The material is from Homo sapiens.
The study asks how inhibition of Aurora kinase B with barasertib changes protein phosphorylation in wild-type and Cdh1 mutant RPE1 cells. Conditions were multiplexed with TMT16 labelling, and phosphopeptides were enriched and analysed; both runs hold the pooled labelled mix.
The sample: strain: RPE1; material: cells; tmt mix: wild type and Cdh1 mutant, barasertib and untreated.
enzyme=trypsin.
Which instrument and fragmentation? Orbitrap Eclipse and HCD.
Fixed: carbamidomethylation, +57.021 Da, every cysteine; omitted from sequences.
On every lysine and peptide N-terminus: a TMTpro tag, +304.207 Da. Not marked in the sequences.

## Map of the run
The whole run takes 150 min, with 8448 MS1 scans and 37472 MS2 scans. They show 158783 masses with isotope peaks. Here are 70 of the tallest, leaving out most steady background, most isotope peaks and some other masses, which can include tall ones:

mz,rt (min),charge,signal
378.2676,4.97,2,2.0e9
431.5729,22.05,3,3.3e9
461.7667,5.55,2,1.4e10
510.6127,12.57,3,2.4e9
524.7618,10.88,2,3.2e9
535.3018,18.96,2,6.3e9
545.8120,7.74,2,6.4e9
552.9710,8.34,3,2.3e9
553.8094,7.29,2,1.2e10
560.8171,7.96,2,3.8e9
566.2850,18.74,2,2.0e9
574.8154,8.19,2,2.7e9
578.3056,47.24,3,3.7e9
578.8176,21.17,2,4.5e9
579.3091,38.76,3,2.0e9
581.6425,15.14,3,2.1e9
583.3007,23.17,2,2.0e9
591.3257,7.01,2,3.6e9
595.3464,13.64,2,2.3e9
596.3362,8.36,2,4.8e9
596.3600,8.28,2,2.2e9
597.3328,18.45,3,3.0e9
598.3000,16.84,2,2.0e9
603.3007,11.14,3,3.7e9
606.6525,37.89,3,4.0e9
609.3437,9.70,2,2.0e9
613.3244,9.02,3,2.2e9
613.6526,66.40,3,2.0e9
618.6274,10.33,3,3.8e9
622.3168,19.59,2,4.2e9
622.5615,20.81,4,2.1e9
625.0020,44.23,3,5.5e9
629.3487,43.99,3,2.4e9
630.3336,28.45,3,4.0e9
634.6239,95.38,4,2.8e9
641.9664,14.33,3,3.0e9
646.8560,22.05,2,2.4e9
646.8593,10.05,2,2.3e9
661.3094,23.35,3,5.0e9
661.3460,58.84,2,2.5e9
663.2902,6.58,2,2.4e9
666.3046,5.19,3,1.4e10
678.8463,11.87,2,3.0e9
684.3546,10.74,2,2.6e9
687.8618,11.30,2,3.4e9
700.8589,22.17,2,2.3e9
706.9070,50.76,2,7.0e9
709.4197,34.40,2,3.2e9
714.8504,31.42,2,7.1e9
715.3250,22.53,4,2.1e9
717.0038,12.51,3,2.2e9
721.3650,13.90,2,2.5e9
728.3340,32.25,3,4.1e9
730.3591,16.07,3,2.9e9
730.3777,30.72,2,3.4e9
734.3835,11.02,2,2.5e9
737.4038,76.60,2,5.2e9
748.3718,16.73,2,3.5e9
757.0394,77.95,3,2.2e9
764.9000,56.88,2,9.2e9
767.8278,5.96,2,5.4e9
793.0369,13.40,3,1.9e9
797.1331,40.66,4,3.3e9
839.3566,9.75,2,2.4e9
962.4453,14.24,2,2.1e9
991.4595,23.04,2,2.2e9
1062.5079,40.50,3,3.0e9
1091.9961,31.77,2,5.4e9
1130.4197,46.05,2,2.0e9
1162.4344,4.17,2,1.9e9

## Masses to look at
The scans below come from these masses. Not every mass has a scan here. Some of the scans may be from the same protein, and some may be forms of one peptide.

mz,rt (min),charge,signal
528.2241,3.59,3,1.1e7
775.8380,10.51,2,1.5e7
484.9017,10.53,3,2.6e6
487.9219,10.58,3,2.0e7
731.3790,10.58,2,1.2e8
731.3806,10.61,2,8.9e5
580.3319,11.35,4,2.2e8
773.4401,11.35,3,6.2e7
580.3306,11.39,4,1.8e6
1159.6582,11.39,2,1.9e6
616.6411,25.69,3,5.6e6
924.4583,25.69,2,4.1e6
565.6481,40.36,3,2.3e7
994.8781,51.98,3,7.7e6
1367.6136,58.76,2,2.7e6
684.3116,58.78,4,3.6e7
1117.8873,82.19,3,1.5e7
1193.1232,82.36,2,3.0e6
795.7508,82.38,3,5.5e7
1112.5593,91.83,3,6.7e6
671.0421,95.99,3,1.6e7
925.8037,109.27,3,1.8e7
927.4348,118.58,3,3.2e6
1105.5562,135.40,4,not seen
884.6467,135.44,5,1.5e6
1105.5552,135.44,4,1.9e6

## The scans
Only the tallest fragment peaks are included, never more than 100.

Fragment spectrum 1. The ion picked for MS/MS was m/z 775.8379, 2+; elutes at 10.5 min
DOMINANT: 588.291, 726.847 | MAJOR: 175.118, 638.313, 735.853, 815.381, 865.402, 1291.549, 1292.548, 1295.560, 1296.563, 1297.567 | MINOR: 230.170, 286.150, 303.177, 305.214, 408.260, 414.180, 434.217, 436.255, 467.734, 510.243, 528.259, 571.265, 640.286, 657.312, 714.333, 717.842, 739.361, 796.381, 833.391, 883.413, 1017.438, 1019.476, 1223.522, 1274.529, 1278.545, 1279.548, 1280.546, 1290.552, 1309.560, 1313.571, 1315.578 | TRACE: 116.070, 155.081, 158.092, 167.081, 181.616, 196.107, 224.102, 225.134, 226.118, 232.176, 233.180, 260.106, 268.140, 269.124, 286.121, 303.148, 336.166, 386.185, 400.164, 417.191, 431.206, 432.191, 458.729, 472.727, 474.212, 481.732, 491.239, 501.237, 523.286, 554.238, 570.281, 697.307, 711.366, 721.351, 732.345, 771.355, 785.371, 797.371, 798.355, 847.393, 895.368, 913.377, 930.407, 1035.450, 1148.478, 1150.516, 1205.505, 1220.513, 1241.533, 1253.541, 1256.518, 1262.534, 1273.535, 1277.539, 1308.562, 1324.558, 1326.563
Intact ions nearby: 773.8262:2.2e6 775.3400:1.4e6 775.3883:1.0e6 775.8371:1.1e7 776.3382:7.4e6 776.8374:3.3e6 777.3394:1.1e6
Sequence: MSDTGS(ph)PGMQR - very high
Protein: Kinesin-like protein KIF1B (KIF1B, O60333)
Annotated peaks: 175.118 (y1), 303.177 (y2), 434.217 (y3), 491.239 (y4), 588.291 (y5), 436.255 (b1), 523.286 (b2), 638.313 (b3), 739.361 (b4), 796.381 (b5), 158.092 (y1-NH3), 286.150 (y2-NH3), 417.191 (y3-NH3), 474.212 (y4-NH3), 571.265 (y5-NH3), 657.312 (y6-H3PO4), 714.333 (y7-H3PO4), 815.381 (y8-H3PO4), 930.407 (y9-H3PO4), 1017.438 (y10-H3PO4), 721.351 (b4-H2O), 865.402 (b6-H3PO4), 1019.476 (b8-H3PO4), 1150.516 (b9-H3PO4), 408.260 (a1), 711.366 (a4), 726.847 (prec-H3PO4²⁺), 155.081 (internal PG), 260.106 (internal MQ), 286.121 (internal PGM), 414.180 (internal PGMQ), 305.214 (tag ion)

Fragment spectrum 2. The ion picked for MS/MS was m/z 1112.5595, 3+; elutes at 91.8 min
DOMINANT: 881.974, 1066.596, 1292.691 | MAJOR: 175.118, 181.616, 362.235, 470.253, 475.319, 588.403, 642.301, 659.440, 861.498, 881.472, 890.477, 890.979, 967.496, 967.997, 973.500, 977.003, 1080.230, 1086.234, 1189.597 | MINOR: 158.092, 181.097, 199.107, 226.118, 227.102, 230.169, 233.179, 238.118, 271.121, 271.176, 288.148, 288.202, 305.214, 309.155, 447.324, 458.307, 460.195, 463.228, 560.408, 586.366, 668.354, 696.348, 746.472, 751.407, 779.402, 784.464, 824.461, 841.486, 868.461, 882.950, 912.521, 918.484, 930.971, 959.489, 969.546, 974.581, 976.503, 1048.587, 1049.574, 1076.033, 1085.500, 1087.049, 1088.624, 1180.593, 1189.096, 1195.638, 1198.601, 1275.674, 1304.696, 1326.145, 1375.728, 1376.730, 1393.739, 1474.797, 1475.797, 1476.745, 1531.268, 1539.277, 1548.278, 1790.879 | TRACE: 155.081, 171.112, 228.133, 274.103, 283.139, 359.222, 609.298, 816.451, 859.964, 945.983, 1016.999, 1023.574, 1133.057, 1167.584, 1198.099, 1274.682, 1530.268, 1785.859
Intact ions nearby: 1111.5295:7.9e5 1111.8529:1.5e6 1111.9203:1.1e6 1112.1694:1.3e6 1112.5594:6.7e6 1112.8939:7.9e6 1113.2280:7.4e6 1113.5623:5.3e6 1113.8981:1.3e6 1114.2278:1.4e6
Sequence: GLLASDLNTDGDMRVT(ph)PEPGAGPTQGLLR - very high
Protein: Transcriptional repressor p66-alpha (GATAD2A, Q86YP4)
Annotated peaks: 175.118 (y1), 288.202 (y2), 458.307 (y4), 586.366 (y5), 784.464 (y7), 841.486 (y8), 912.521 (y9), 969.546 (y10), 1066.596 (y11), 1195.638 (y12), 1292.691 (y13), 362.235 (b1), 475.319 (b2), 588.403 (b3), 659.440 (b4), 746.472 (b5), 861.498 (b6), 974.581 (b7), 1088.624 (b8), 1304.696 (b10), 1476.745 (b12), 158.092 (y1-NH3), 271.176 (y2-NH3), 824.461 (y8-NH3), 1048.587 (y11-H2O), 1049.574 (y11-NH3), 1274.682 (y13-H2O), 1275.674 (y13-NH3), 1375.728 (y14-H3PO4), 1474.797 (y15-H3PO4), 881.472 (y17-H3PO4²⁺), 967.496 (y19-H3PO4²⁺), 1189.096 (y23-H3PO4²⁺), 973.500 (b16-H3PO4²⁺), 447.324 (a2), 560.408 (a3), 155.081 (internal PG), 171.112 (internal GL), 181.097 (internal PT-H2O), 199.107 (internal PT), 226.118 (internal PGA), 227.102 (internal PE), 228.133 (internal LN), 274.103 (internal ASD), 283.139 (internal PGAG), 288.148 (internal MR), 460.195 (internal GDMR), 305.214 (tag ion), 881.974 (y17-H3PO4²⁺+i), 1189.597 (y23-H3PO4²⁺+i), 1376.730 (y14-H3PO4+i), 1475.797 (y15-H3PO4+i)

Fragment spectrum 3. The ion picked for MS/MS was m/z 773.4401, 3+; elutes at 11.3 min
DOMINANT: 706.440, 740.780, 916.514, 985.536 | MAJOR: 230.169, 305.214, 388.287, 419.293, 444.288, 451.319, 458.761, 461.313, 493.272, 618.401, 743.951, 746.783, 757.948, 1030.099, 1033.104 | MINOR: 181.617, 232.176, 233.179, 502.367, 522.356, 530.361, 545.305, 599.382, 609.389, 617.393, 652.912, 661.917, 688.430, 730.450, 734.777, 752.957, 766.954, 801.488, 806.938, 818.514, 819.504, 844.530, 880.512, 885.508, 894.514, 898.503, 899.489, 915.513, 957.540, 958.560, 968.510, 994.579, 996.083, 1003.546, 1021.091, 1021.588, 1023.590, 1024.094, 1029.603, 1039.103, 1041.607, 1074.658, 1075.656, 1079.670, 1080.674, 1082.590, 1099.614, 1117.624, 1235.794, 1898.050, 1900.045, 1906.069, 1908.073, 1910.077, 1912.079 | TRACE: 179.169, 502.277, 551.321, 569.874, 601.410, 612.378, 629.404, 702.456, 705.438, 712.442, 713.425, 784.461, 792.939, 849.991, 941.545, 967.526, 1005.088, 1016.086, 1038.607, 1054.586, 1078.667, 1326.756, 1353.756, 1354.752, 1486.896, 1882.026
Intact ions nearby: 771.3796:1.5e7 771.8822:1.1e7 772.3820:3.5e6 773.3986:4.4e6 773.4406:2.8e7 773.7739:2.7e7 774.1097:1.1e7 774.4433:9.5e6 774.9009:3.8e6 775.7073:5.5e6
Sequence: RPATADS(ph)PKPSAK - very high
Protein: Protein ENL (MLLT1, Q03111)
Annotated peaks: 451.319 (y1), 522.356 (y2), 609.389 (y3), 706.440 (y4), 569.874 (y5²⁺), 1235.794 (y6), 618.401 (y6²⁺), 461.313 (b1), 629.404 (b3), 730.450 (b4), 801.488 (b5), 916.514 (b6), 458.761 (b6²⁺), 806.938 (b9²⁺), 688.430 (y4-H2O), 652.912 (y7-H3PO4²⁺), 880.512 (y12-H3PO4²⁺), 612.378 (b3-NH3), 712.442 (b4-H2O), 713.425 (b4-NH3), 784.461 (b5-NH3), 898.503 (b6-H2O), 899.489 (b6-NH3), 985.536 (b7-H3PO4), 493.272 (b7-H3PO4²⁺), 1082.590 (b8-H3PO4), 757.948 (b9-H3PO4²⁺), 849.991 (b11-H3PO4²⁺), 885.508 (b12-H3PO4²⁺), 601.410 (a3), 702.456 (a4), 740.780 (prec-H3PO4³⁺), 502.367 (internal PK-CO), 530.361 (internal PK), 599.382 (internal KPS-H2O), 617.393 (internal KPS), 305.214 (tag ion)

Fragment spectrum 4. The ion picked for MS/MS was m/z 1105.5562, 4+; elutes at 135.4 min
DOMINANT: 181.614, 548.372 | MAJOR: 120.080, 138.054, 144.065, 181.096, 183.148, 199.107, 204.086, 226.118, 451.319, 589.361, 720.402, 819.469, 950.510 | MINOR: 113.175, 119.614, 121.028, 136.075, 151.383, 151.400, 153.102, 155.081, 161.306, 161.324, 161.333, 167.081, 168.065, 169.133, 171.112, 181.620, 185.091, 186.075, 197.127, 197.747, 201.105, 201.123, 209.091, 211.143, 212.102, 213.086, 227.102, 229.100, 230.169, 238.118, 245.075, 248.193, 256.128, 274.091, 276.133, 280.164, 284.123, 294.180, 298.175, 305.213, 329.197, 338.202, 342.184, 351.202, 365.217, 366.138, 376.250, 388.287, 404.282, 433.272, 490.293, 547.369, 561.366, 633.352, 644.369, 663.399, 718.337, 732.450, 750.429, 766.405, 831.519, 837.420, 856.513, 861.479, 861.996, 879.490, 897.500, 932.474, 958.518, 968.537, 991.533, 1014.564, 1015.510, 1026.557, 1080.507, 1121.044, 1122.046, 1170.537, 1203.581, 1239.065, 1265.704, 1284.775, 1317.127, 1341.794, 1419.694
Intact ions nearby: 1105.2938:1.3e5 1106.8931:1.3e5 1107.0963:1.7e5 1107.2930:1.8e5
Sequence: AGGVMVMPEGADTVSRPS(ph)PDYPMLPTIPLSAFSDPK - moderate; AGGVMVMPEGADTVS(ph)RPSPDYPMLPTIPLSAFSDPK - very low; AGGVMVMPEGADT(ph)VSRPSPDYPMLPTIPLSAFSDPK - very low
Too few site-determining ions to place the modification firmly.
Protein: Protein ENL (MLLT1, Q03111)
Annotated peaks, taking the likeliest candidate: 451.319 (y1), 548.372 (y2), 663.399 (y3), 750.429 (y4), 897.500 (y5), 968.537 (y6), 1265.704 (y9), 633.352 (y9²⁺), 376.250 (b1), 433.272 (b2), 490.293 (b3), 589.361 (b4), 720.402 (b5), 819.469 (b6), 950.510 (b7), 1419.694 (b12), 879.490 (y5-H2O), 1121.044 (b20-H3PO4²⁺), 561.366 (a4), 280.164 (internal PLS-H2O), 284.123 (internal PEG), 298.175 (internal PLS), 342.184 (internal PML), 120.080 (immonium F), 136.075 (immonium Y), 305.213 (tag ion)

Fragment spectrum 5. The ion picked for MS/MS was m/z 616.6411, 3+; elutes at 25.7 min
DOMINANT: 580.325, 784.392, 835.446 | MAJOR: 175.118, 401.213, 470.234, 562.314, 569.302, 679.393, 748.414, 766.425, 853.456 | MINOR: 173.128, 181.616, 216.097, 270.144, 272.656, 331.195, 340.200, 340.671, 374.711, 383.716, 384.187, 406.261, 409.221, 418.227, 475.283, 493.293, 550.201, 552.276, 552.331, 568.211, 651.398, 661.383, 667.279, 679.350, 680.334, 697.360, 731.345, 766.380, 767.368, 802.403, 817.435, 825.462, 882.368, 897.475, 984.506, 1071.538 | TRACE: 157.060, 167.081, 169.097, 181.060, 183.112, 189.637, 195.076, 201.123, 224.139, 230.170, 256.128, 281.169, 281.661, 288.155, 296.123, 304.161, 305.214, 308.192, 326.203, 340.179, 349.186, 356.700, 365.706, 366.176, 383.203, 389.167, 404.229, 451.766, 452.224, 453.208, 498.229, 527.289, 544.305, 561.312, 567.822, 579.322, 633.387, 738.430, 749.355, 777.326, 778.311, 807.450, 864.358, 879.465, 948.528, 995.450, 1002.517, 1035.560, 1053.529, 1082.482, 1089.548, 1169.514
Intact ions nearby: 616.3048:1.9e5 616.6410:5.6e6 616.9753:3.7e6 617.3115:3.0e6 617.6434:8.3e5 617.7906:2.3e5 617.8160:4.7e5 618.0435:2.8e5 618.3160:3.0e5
Sequence: TSSVSSISQVS(ph)PER - very high
Protein: Phosphatidylinositol 4-kinase alpha (PI4KA, P42356)
Annotated peaks: 175.118 (y1), 304.161 (y2), 401.213 (y3), 568.211 (y4), 667.279 (y5), 882.368 (y7), 995.450 (y8), 498.229 (y8²⁺), 1082.482 (y9), 1169.514 (y10), 406.261 (b1), 493.293 (b2), 580.325 (b3), 679.393 (b4), 766.425 (b5), 853.456 (b6), 383.203 (y3-H2O), 384.187 (y3-NH3), 470.234 (y4-H3PO4), 550.201 (y4-H2O), 569.302 (y5-H3PO4), 697.360 (y6-H3PO4), 777.326 (y6-H2O), 778.311 (y6-NH3), 349.186 (y6-H3PO4²⁺), 389.167 (y6-H2O²⁺), 784.392 (y7-H3PO4), 864.358 (y7-H2O), 897.475 (y8-H3PO4), 984.506 (y9-H3PO4), 1071.538 (y10-H3PO4), 475.283 (b2-H2O), 562.314 (b3-H2O), 661.383 (b4-H2O), 748.414 (b5-H2O), 835.446 (b6-H2O), 948.528 (b7-H2O), 1035.560 (b8-H2O), 552.331 (a3), 651.398 (a4), 738.430 (a5), 825.462 (a6), 173.128 (internal SI-CO), 183.112 (internal SI-H2O), 201.123 (internal SI), 216.097 (internal SQ), 270.144 (internal SSI-H2O), 288.155 (internal SSI), 305.214 (tag ion)

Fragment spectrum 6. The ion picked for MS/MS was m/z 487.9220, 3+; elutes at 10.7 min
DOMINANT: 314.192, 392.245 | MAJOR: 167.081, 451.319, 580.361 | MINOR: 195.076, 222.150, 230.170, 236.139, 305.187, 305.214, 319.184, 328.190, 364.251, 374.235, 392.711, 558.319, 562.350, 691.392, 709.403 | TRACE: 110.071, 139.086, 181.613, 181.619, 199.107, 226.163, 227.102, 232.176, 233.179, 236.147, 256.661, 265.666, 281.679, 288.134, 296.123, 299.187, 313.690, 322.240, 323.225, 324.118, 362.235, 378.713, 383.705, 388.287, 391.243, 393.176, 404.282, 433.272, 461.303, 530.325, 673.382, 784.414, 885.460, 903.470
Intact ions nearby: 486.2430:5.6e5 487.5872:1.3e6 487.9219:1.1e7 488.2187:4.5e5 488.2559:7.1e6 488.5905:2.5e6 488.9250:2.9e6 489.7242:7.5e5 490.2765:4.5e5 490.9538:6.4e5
Sequence: SPS(ph)PEEK - high
Protein: DnaJ homolog subfamily B member 2 (DNAJB2, P25686) (or a close relative)
Annotated peaks: 451.319 (y1), 226.163 (y1²⁺), 580.361 (y2), 709.403 (y3), 392.245 (b1), 562.350 (y2-H2O), 281.679 (y2-H2O²⁺), 691.392 (y3-H2O), 558.319 (b3-H3PO4), 784.414 (b5-H3PO4), 364.251 (a1), 461.303 (a2), 199.107 (internal PE-CO), 227.102 (internal PE), 305.214 (tag ion)

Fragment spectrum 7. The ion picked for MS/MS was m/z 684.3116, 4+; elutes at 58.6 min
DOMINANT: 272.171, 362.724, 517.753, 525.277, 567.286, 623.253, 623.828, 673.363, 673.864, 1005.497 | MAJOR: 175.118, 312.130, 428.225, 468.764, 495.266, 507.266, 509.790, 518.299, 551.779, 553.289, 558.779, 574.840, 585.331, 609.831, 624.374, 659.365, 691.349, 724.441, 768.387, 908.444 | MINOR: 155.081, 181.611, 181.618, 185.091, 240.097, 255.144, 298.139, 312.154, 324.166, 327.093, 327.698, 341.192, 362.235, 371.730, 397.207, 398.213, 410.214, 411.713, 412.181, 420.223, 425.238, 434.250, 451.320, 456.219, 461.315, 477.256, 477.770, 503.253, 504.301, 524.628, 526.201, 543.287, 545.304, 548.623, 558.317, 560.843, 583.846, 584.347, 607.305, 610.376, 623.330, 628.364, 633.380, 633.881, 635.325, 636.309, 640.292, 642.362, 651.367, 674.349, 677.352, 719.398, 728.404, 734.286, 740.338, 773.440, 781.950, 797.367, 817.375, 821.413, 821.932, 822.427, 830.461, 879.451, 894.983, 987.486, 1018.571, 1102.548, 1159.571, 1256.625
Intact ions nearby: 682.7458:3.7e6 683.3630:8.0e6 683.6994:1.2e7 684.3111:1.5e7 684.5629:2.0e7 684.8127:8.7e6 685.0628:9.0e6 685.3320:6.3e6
Sequence: RPPS(ph)PDVIVLS(ph)DNEQPSS(ph)PR - very high
Protein: Transcriptional repressor p66-alpha (GATAD2A, Q86YP4)
Annotated peaks: 175.118 (y1), 272.171 (y2), 526.201 (y4), 623.253 (y5), 312.130 (y5²⁺), 461.315 (b1), 411.713 (b4²⁺), 517.753 (b6²⁺), 567.286 (b7²⁺), 623.828 (b8²⁺), 673.363 (b9²⁺), 255.144 (y2-NH3), 341.192 (y3-H3PO4), 428.225 (y4-H3PO4), 525.277 (y5-H3PO4), 734.286 (y6-NH3), 724.441 (b4-H3PO4), 362.724 (b4-H3PO4²⁺), 468.764 (b6-H3PO4²⁺), 518.299 (b7-H3PO4²⁺), 558.779 (b7-NH3²⁺), 574.840 (b8-H3PO4²⁺), 624.374 (b9-H3PO4²⁺), 821.932 (b12-H3PO4²⁺), 185.091 (internal PS), 312.154 (internal PDV), 425.238 (internal PDVI), 673.864 (b9²⁺+i), 822.427 (b12-H3PO4²⁺+i)

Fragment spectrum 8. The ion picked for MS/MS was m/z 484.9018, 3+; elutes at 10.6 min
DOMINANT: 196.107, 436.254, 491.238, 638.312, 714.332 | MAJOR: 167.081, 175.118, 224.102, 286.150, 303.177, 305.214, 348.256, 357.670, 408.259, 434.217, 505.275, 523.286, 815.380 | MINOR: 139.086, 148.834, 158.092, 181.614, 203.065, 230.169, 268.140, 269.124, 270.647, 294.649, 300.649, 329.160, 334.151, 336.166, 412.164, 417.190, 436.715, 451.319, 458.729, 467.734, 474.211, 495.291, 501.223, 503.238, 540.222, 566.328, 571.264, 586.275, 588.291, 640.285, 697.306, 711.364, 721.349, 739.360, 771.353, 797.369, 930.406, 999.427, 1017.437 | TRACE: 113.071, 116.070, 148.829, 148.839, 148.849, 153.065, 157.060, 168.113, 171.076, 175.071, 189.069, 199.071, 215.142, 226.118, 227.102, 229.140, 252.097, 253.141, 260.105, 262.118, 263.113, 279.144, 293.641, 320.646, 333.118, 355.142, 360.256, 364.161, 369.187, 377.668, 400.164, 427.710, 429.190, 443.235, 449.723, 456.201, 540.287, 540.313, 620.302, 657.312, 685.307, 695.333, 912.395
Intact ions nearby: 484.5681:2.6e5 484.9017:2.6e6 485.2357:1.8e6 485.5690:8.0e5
Compared with scan 1, the neutral mass is about 97.98 Da lighter. Shared peaks include that scan's b2, b3, b4, y1, y2, y3, y4 and y5.
Sequence: MSDTGS(-h2o)PGMQR - high
Protein: Kinesin-like protein KIF1B (KIF1B, O60333)
Annotated peaks: 175.118 (y1), 303.177 (y2), 434.217 (y3), 491.238 (y4), 588.291 (y5), 294.649 (y5²⁺), 657.312 (y6), 329.160 (y6²⁺), 714.332 (y7), 357.670 (y7²⁺), 815.380 (y8), 930.406 (y9), 1017.437 (y10), 436.254 (b1), 523.286 (b2), 638.312 (b3), 739.360 (b4), 158.092 (y1-NH3), 286.150 (y2-NH3), 417.190 (y3-NH3), 474.211 (y4-NH3), 571.264 (y5-NH3), 640.285 (y6-NH3), 320.646 (y6-NH3²⁺), 697.306 (y7-NH3), 797.369 (y8-H2O), 912.395 (y9-H2O), 999.427 (y10-H2O), 505.275 (b2-H2O), 620.302 (b3-H2O), 721.349 (b4-H2O), 408.259 (a1), 495.291 (a2), 711.364 (a4), 139.086 (internal S(-h2o)P-CO), 167.081 (internal S(-h2o)P), 175.071 (internal SD-CO), 189.069 (internal GM), 203.065 (internal SD), 224.102 (internal GS(-h2o)P), 260.105 (internal MQ), 355.142 (internal S(-h2o)PGM), 305.214 (tag ion)

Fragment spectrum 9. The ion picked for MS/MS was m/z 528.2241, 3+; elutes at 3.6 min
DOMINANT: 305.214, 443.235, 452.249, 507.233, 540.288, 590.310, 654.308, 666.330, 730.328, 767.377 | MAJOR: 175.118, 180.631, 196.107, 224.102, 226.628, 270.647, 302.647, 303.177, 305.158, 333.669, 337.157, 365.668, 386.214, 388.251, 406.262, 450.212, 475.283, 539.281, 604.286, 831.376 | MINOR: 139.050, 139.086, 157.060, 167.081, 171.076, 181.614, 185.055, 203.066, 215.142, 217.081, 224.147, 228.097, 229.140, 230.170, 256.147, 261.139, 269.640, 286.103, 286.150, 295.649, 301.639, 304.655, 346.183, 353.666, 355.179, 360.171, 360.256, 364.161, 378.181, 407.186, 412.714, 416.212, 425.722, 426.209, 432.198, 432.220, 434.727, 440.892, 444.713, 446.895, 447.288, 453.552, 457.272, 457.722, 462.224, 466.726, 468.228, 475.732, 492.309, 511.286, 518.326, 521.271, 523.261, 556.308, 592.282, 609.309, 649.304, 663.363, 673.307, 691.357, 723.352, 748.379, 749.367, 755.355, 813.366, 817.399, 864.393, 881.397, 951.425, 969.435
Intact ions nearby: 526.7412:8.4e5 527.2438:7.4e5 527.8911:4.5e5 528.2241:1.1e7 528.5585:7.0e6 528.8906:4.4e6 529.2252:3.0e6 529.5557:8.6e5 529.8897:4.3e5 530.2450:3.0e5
Sequence: M(ox)SDTGS(ph)PGM(ox)QR - very high
Protein: Kinesin-like protein KIF1B (KIF1B, O60333)
Annotated peaks: 175.118 (y1), 303.177 (y2), 450.212 (y3), 507.233 (y4), 604.286 (y5), 302.647 (y5²⁺), 452.249 (b1), 539.281 (b2), 654.308 (b3), 755.355 (b4), 286.150 (y2-NH3), 386.214 (y3-CH4SO), 443.235 (y4-CH4SO), 540.288 (y5-CH4SO), 270.647 (y5-CH4SO²⁺), 673.307 (y6-H3PO4), 337.157 (y6-H3PO4²⁺), 730.328 (y7-H3PO4), 365.668 (y7-H3PO4²⁺), 831.376 (y8-H3PO4), 475.283 (b2-CH4SO), 521.271 (b2-H2O), 590.310 (b3-CH4SO), 691.357 (b4-CH4SO), 748.379 (b5-CH4SO), 881.397 (b6-H3PO4), 511.286 (a2), 305.214 (tag ion)

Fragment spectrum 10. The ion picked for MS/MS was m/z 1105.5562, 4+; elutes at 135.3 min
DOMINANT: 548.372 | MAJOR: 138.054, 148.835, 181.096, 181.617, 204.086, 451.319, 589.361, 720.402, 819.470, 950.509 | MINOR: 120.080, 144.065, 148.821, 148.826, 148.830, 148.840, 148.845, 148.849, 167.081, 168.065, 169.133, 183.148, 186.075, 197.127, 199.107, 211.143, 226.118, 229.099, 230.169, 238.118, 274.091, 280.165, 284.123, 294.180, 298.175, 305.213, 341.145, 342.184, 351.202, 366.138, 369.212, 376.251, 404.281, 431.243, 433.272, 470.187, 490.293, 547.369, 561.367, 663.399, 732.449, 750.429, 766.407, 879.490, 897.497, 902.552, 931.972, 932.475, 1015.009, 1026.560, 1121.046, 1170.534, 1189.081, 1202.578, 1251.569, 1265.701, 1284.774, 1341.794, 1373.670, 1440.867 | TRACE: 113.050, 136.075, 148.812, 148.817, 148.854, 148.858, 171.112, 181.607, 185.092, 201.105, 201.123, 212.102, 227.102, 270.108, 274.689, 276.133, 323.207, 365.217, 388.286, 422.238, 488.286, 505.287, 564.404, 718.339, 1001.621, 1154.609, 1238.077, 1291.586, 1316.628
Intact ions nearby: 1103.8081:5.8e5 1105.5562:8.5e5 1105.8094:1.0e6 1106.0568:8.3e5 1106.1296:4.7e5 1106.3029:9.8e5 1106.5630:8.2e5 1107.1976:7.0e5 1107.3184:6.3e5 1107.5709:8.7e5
Sequence: AGGVMVMPEGADTVSRPS(ph)PDYPMLPTIPLSAFSDPK - high
Protein: Protein ENL (MLLT1, Q03111)
Annotated peaks: 451.319 (y1), 548.372 (y2), 274.689 (y2²⁺), 663.399 (y3), 750.429 (y4), 897.497 (y5), 1265.701 (y9), 376.251 (b1), 433.272 (b2), 490.293 (b3), 589.361 (b4), 720.402 (b5), 819.470 (b6), 950.509 (b7), 931.972 (b16²⁺), 1251.569 (b21²⁺), 879.490 (y5-H2O), 1015.009 (b18-H3PO4²⁺), 1121.046 (b20-H3PO4²⁺), 1202.578 (b21-H3PO4²⁺), 1291.586 (b22-NH3²⁺), 1316.628 (b23-H3PO4²⁺), 561.367 (a4), 171.112 (internal PT-CO), 181.096 (internal PT-H2O), 183.148 (internal LP-CO), 199.107 (internal PT), 201.105 (internal MP-CO), 201.123 (internal TV), 211.143 (internal LP), 227.102 (internal PE), 229.099 (internal MP), 280.165 (internal PLS-H2O), 284.123 (internal PEG), 298.175 (internal PLS), 342.184 (internal PML), 369.212 (internal PLSA), 470.187 (internal PEGAD), 120.080 (immonium F), 136.075 (immonium Y), 305.213 (tag ion), 932.475 (b16²⁺+i)

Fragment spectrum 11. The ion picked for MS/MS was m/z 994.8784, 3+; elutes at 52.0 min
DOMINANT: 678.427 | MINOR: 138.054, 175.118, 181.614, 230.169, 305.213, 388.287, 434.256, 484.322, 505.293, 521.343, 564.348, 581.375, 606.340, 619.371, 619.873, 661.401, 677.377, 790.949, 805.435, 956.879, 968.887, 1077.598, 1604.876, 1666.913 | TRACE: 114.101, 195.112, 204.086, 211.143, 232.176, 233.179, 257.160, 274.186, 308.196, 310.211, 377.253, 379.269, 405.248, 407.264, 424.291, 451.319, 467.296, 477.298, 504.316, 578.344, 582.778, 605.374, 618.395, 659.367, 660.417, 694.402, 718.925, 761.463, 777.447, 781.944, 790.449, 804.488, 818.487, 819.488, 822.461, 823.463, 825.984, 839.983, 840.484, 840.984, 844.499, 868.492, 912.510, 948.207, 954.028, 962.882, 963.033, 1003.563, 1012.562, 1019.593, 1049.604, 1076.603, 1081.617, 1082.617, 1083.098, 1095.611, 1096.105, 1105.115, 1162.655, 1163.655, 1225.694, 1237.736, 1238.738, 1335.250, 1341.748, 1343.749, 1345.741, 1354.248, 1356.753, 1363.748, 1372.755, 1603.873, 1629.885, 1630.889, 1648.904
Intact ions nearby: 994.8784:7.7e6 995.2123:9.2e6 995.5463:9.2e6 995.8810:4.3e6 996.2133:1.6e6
Sequence: EATAQKPTGSVGSTVTT(ph)PPPLVR - moderate; EATAQKPTGSVGS(ph)TVTTPPPLVR - very low; EATAQKPTGSVGST(ph)VTTPPPLVR - very low; EATAQKPTGSVGSTVT(ph)TPPPLVR - very low
Too few site-determining ions to place the modification firmly.
Protein: Transcriptional repressor p66-alpha (GATAD2A, Q86YP4)
Annotated peaks, taking the likeliest candidate: 175.118 (y1), 274.186 (y2), 484.322 (y4), 581.375 (y5), 678.427 (y6), 434.256 (b1), 505.293 (b2), 606.340 (b3), 677.377 (b4), 805.435 (b5), 1237.736 (b6), 619.371 (b6²⁺), 790.449 (b10²⁺), 839.983 (b11²⁺), 868.492 (b12²⁺), 257.160 (y2-NH3), 467.296 (y4-NH3), 564.348 (y5-NH3), 661.401 (y6-NH3), 761.463 (y7-H3PO4), 659.367 (b4-H2O), 477.298 (a2), 578.344 (a3), 195.112 (internal PP), 211.143 (internal PL), 308.196 (internal PPL), 310.211 (internal PLV), 405.248 (internal PPPL), 407.264 (internal PPLV), 504.316 (internal PPPLV), 305.213 (tag ion), 619.873 (b6²⁺+i), 840.484 (b11²⁺+i), 840.984 (b11²⁺+2i), 1238.738 (b6+i)

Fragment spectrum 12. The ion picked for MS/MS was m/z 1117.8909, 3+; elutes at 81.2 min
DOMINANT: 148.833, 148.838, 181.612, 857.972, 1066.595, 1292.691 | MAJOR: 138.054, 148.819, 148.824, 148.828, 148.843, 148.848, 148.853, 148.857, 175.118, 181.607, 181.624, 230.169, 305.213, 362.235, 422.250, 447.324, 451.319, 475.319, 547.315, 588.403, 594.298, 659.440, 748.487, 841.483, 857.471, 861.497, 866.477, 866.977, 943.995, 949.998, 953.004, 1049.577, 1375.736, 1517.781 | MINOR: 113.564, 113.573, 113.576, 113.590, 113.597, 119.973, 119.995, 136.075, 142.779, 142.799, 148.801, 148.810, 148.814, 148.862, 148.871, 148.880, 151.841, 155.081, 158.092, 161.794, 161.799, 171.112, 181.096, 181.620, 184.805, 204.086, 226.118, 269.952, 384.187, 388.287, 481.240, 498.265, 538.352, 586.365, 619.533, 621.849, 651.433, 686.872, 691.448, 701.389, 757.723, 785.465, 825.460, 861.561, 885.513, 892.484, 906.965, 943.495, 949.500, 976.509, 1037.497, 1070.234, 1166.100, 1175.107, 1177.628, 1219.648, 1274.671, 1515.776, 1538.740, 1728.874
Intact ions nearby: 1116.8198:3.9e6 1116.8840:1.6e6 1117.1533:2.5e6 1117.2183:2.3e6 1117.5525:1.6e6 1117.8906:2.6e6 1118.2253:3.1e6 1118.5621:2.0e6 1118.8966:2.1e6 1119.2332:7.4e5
Compared with scan 2, the neutral mass is about 15.99 Da heavier. Recurring here: scan 2's b3, b4, b6, y1, y5, y8, y11 and y13.
Sequence: GLLASDLNTDGDM(ox)RVT(ph)PEPGAGPTQGLLR - moderate; GLLASDLNT(ph)DGDM(ox)RVTPEPGAGPTQGLLR - very low; GLLAS(ph)DLNTDGDM(ox)RVTPEPGAGPTQGLLR - very low
Too few site-determining ions to place the modification firmly.
Protein: Transcriptional repressor p66-alpha (GATAD2A, Q86YP4)
Annotated peaks, taking the likeliest candidate: 175.118 (y1), 586.365 (y5), 841.483 (y8), 1066.595 (y11), 1292.691 (y13), 1728.874 (y16), 362.235 (b1), 475.319 (b2), 588.403 (b3), 659.440 (b4), 861.497 (b6), 158.092 (y1-NH3), 1049.577 (y11-NH3), 1177.628 (y12-H2O), 1274.671 (y13-H2O), 1375.736 (y14-H3PO4), 447.324 (a2), 226.118 (internal PGA), 384.187 (internal GPTQ), 481.240 (internal PGAGPT), 305.213 (tag ion)

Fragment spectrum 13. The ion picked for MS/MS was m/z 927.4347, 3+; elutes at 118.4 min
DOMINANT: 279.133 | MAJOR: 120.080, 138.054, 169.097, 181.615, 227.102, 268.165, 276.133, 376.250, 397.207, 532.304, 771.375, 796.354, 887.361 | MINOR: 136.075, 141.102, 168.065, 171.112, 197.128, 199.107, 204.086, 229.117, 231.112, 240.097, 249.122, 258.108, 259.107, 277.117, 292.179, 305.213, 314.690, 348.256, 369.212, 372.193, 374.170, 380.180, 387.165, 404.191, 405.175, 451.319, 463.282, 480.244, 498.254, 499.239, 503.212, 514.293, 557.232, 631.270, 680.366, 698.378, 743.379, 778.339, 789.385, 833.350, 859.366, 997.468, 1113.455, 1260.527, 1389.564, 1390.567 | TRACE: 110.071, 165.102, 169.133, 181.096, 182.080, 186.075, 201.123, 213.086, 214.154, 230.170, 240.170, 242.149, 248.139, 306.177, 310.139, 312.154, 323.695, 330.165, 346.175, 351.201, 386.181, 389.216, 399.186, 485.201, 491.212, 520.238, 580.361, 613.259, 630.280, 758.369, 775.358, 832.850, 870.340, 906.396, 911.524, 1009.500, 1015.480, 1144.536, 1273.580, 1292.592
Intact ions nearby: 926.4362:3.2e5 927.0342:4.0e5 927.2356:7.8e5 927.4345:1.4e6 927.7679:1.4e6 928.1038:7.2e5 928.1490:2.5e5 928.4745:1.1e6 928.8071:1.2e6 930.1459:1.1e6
Sequence: ASS(ph)PCPEFEQFQIVPAVETPY - very high
Protein: Kinesin-like protein KIF1B (KIF1B, O60333)
Annotated peaks: 182.080 (y1), 279.133 (y2), 380.180 (y3), 376.250 (b1), 463.282 (b2), 630.280 (b3), 887.361 (b5), 1113.455 (b7), 1260.527 (b8), 1389.564 (b9), 491.212 (y4-H2O), 758.369 (y7-H2O), 532.304 (b3-H3PO4), 789.385 (b5-H3PO4), 1015.480 (b7-H3PO4), 348.256 (a1), 859.366 (a5), 268.165 (internal VPA), 312.154 (internal VET-H2O), 330.165 (internal VET), 374.170 (internal PEF), 387.165 (internal FEQ-H2O), 389.216 (internal FQI), 397.207 (internal PAVE), 404.191 (internal QFQ), 405.175 (internal FEQ), 498.254 (internal PAVET), 503.212 (internal PEFE), 631.270 (internal PEFEQ), 778.339 (internal PEFEQF), 120.080 (immonium F), 136.075 (immonium Y), 305.213 (tag ion), 1390.567 (b9+i)

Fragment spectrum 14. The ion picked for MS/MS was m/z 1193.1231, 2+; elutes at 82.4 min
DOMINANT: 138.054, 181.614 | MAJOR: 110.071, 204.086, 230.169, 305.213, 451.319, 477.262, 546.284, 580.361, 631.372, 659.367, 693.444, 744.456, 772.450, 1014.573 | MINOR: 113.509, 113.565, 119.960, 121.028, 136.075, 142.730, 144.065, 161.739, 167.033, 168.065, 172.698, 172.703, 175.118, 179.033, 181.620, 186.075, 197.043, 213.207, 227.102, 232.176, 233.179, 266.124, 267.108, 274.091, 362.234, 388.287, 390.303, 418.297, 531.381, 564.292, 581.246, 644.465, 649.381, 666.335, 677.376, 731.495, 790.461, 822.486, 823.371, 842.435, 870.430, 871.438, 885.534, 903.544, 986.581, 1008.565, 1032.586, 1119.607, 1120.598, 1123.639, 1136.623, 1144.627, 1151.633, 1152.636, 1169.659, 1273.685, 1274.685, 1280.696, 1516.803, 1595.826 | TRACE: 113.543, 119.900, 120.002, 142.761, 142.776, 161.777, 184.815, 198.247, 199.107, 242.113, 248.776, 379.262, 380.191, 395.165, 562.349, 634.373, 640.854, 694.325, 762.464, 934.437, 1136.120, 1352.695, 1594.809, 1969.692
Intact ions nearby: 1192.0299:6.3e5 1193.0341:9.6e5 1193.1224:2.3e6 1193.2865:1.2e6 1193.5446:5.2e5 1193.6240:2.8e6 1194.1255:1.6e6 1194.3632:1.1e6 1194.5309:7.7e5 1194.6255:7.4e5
Sequence: GDS(ph)LILEHQWELEK - very high
Protein: Kinesin-like protein KIF1B (KIF1B, O60333)
Annotated peaks: 451.319 (y1), 580.361 (y2), 693.444 (y3), 822.486 (y4), 1008.565 (y5), 1136.623 (y6), 1273.685 (y7), 362.234 (b1), 477.262 (b2), 870.430 (b5), 562.349 (y2-H2O), 1119.607 (y6-NH3), 546.284 (b3-H3PO4), 659.367 (b4-H3PO4), 772.450 (b5-H3PO4), 885.534 (b6-H3PO4), 1014.573 (b7-H3PO4), 1151.633 (b8-H3PO4), 1594.809 (b11-H3PO4), 842.435 (a5), 380.191 (internal LEH), 395.165 (internal EHQ), 581.246 (internal EHQW), 110.071 (immonium H), 305.213 (tag ion), 871.438 (b5+i), 1152.636 (b8-H3PO4+i), 1274.685 (y7+i), 1595.826 (b11-H3PO4+i)

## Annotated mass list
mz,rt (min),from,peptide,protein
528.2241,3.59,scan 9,M(ox)SDTGS(ph)PGM(ox)QR,KIF1B
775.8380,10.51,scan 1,MSDTGS(ph)PGMQR,KIF1B
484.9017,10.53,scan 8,MSDTGS(-h2o)PGMQR,KIF1B
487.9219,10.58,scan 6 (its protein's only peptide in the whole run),SPS(ph)PEEK,DNAJB2 (or a close relative) (rests on one peptide)
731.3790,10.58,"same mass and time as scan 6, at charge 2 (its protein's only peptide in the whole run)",SPS(ph)PEEK,DNAJB2 (or a close relative) (rests on one peptide)
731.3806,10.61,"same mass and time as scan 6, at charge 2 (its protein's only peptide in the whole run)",SPS(ph)PEEK,DNAJB2 (or a close relative) (rests on one peptide)
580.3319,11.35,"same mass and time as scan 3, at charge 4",RPATADS(ph)PKPSAK,MLLT1
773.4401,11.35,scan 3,RPATADS(ph)PKPSAK,MLLT1
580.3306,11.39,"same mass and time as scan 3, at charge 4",RPATADS(ph)PKPSAK,MLLT1
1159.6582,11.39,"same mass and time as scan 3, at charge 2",RPATADS(ph)PKPSAK,MLLT1
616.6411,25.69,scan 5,TSSVSSISQVS(ph)PER,PI4KA
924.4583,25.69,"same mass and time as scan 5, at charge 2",TSSVSSISQVS(ph)PER,PI4KA
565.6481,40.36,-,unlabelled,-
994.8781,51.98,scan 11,EATAQKPTGSVGSTVTT(ph)PPPLVR (site uncertain),GATAD2A
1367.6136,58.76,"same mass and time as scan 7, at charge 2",RPPS(ph)PDVIVLS(ph)DNEQPSS(ph)PR,GATAD2A
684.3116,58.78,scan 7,RPPS(ph)PDVIVLS(ph)DNEQPSS(ph)PR,GATAD2A
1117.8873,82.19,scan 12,GLLASDLNTDGDM(ox)RVT(ph)PEPGAGPTQGLLR (site uncertain),GATAD2A
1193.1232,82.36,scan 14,GDS(ph)LILEHQWELEK,KIF1B
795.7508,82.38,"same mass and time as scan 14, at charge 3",GDS(ph)LILEHQWELEK,KIF1B
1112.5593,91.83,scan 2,GLLASDLNTDGDMRVT(ph)PEPGAGPTQGLLR,GATAD2A
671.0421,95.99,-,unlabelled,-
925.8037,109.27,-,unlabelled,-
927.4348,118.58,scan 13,ASS(ph)PCPEFEQFQIVPAVETPY,KIF1B
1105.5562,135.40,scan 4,AGGVMVMPEGADTVSRPS(ph)PDYPMLPTIPLSAFSDPK (site uncertain),MLLT1
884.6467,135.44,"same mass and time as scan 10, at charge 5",AGGVMVMPEGADTVSRPS(ph)PDYPMLPTIPLSAFSDPK,MLLT1
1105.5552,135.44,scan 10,AGGVMVMPEGADTVSRPS(ph)PDYPMLPTIPLSAFSDPK,MLLT1

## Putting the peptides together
- Scans 1, 8, 9, 13 and 14: 3 peptides of Kinesin-like protein KIF1B (KIF1B, O60333). These scans cover residues 1449-1459, 1485-1498 and 1657-1677 of its 1816 residues.
- Scans 2, 7, 11 and 12: 3 peptides of Transcriptional repressor p66-alpha (GATAD2A, Q86YP4). These scans cover residues 34-62, 97-116 and 173-195 of its 633 residues.
- Scans 3, 4 and 10: 2 peptides of Protein ENL (MLLT1, Q03111). These scans cover residues 138-173 and 286-298 of its 559 residues.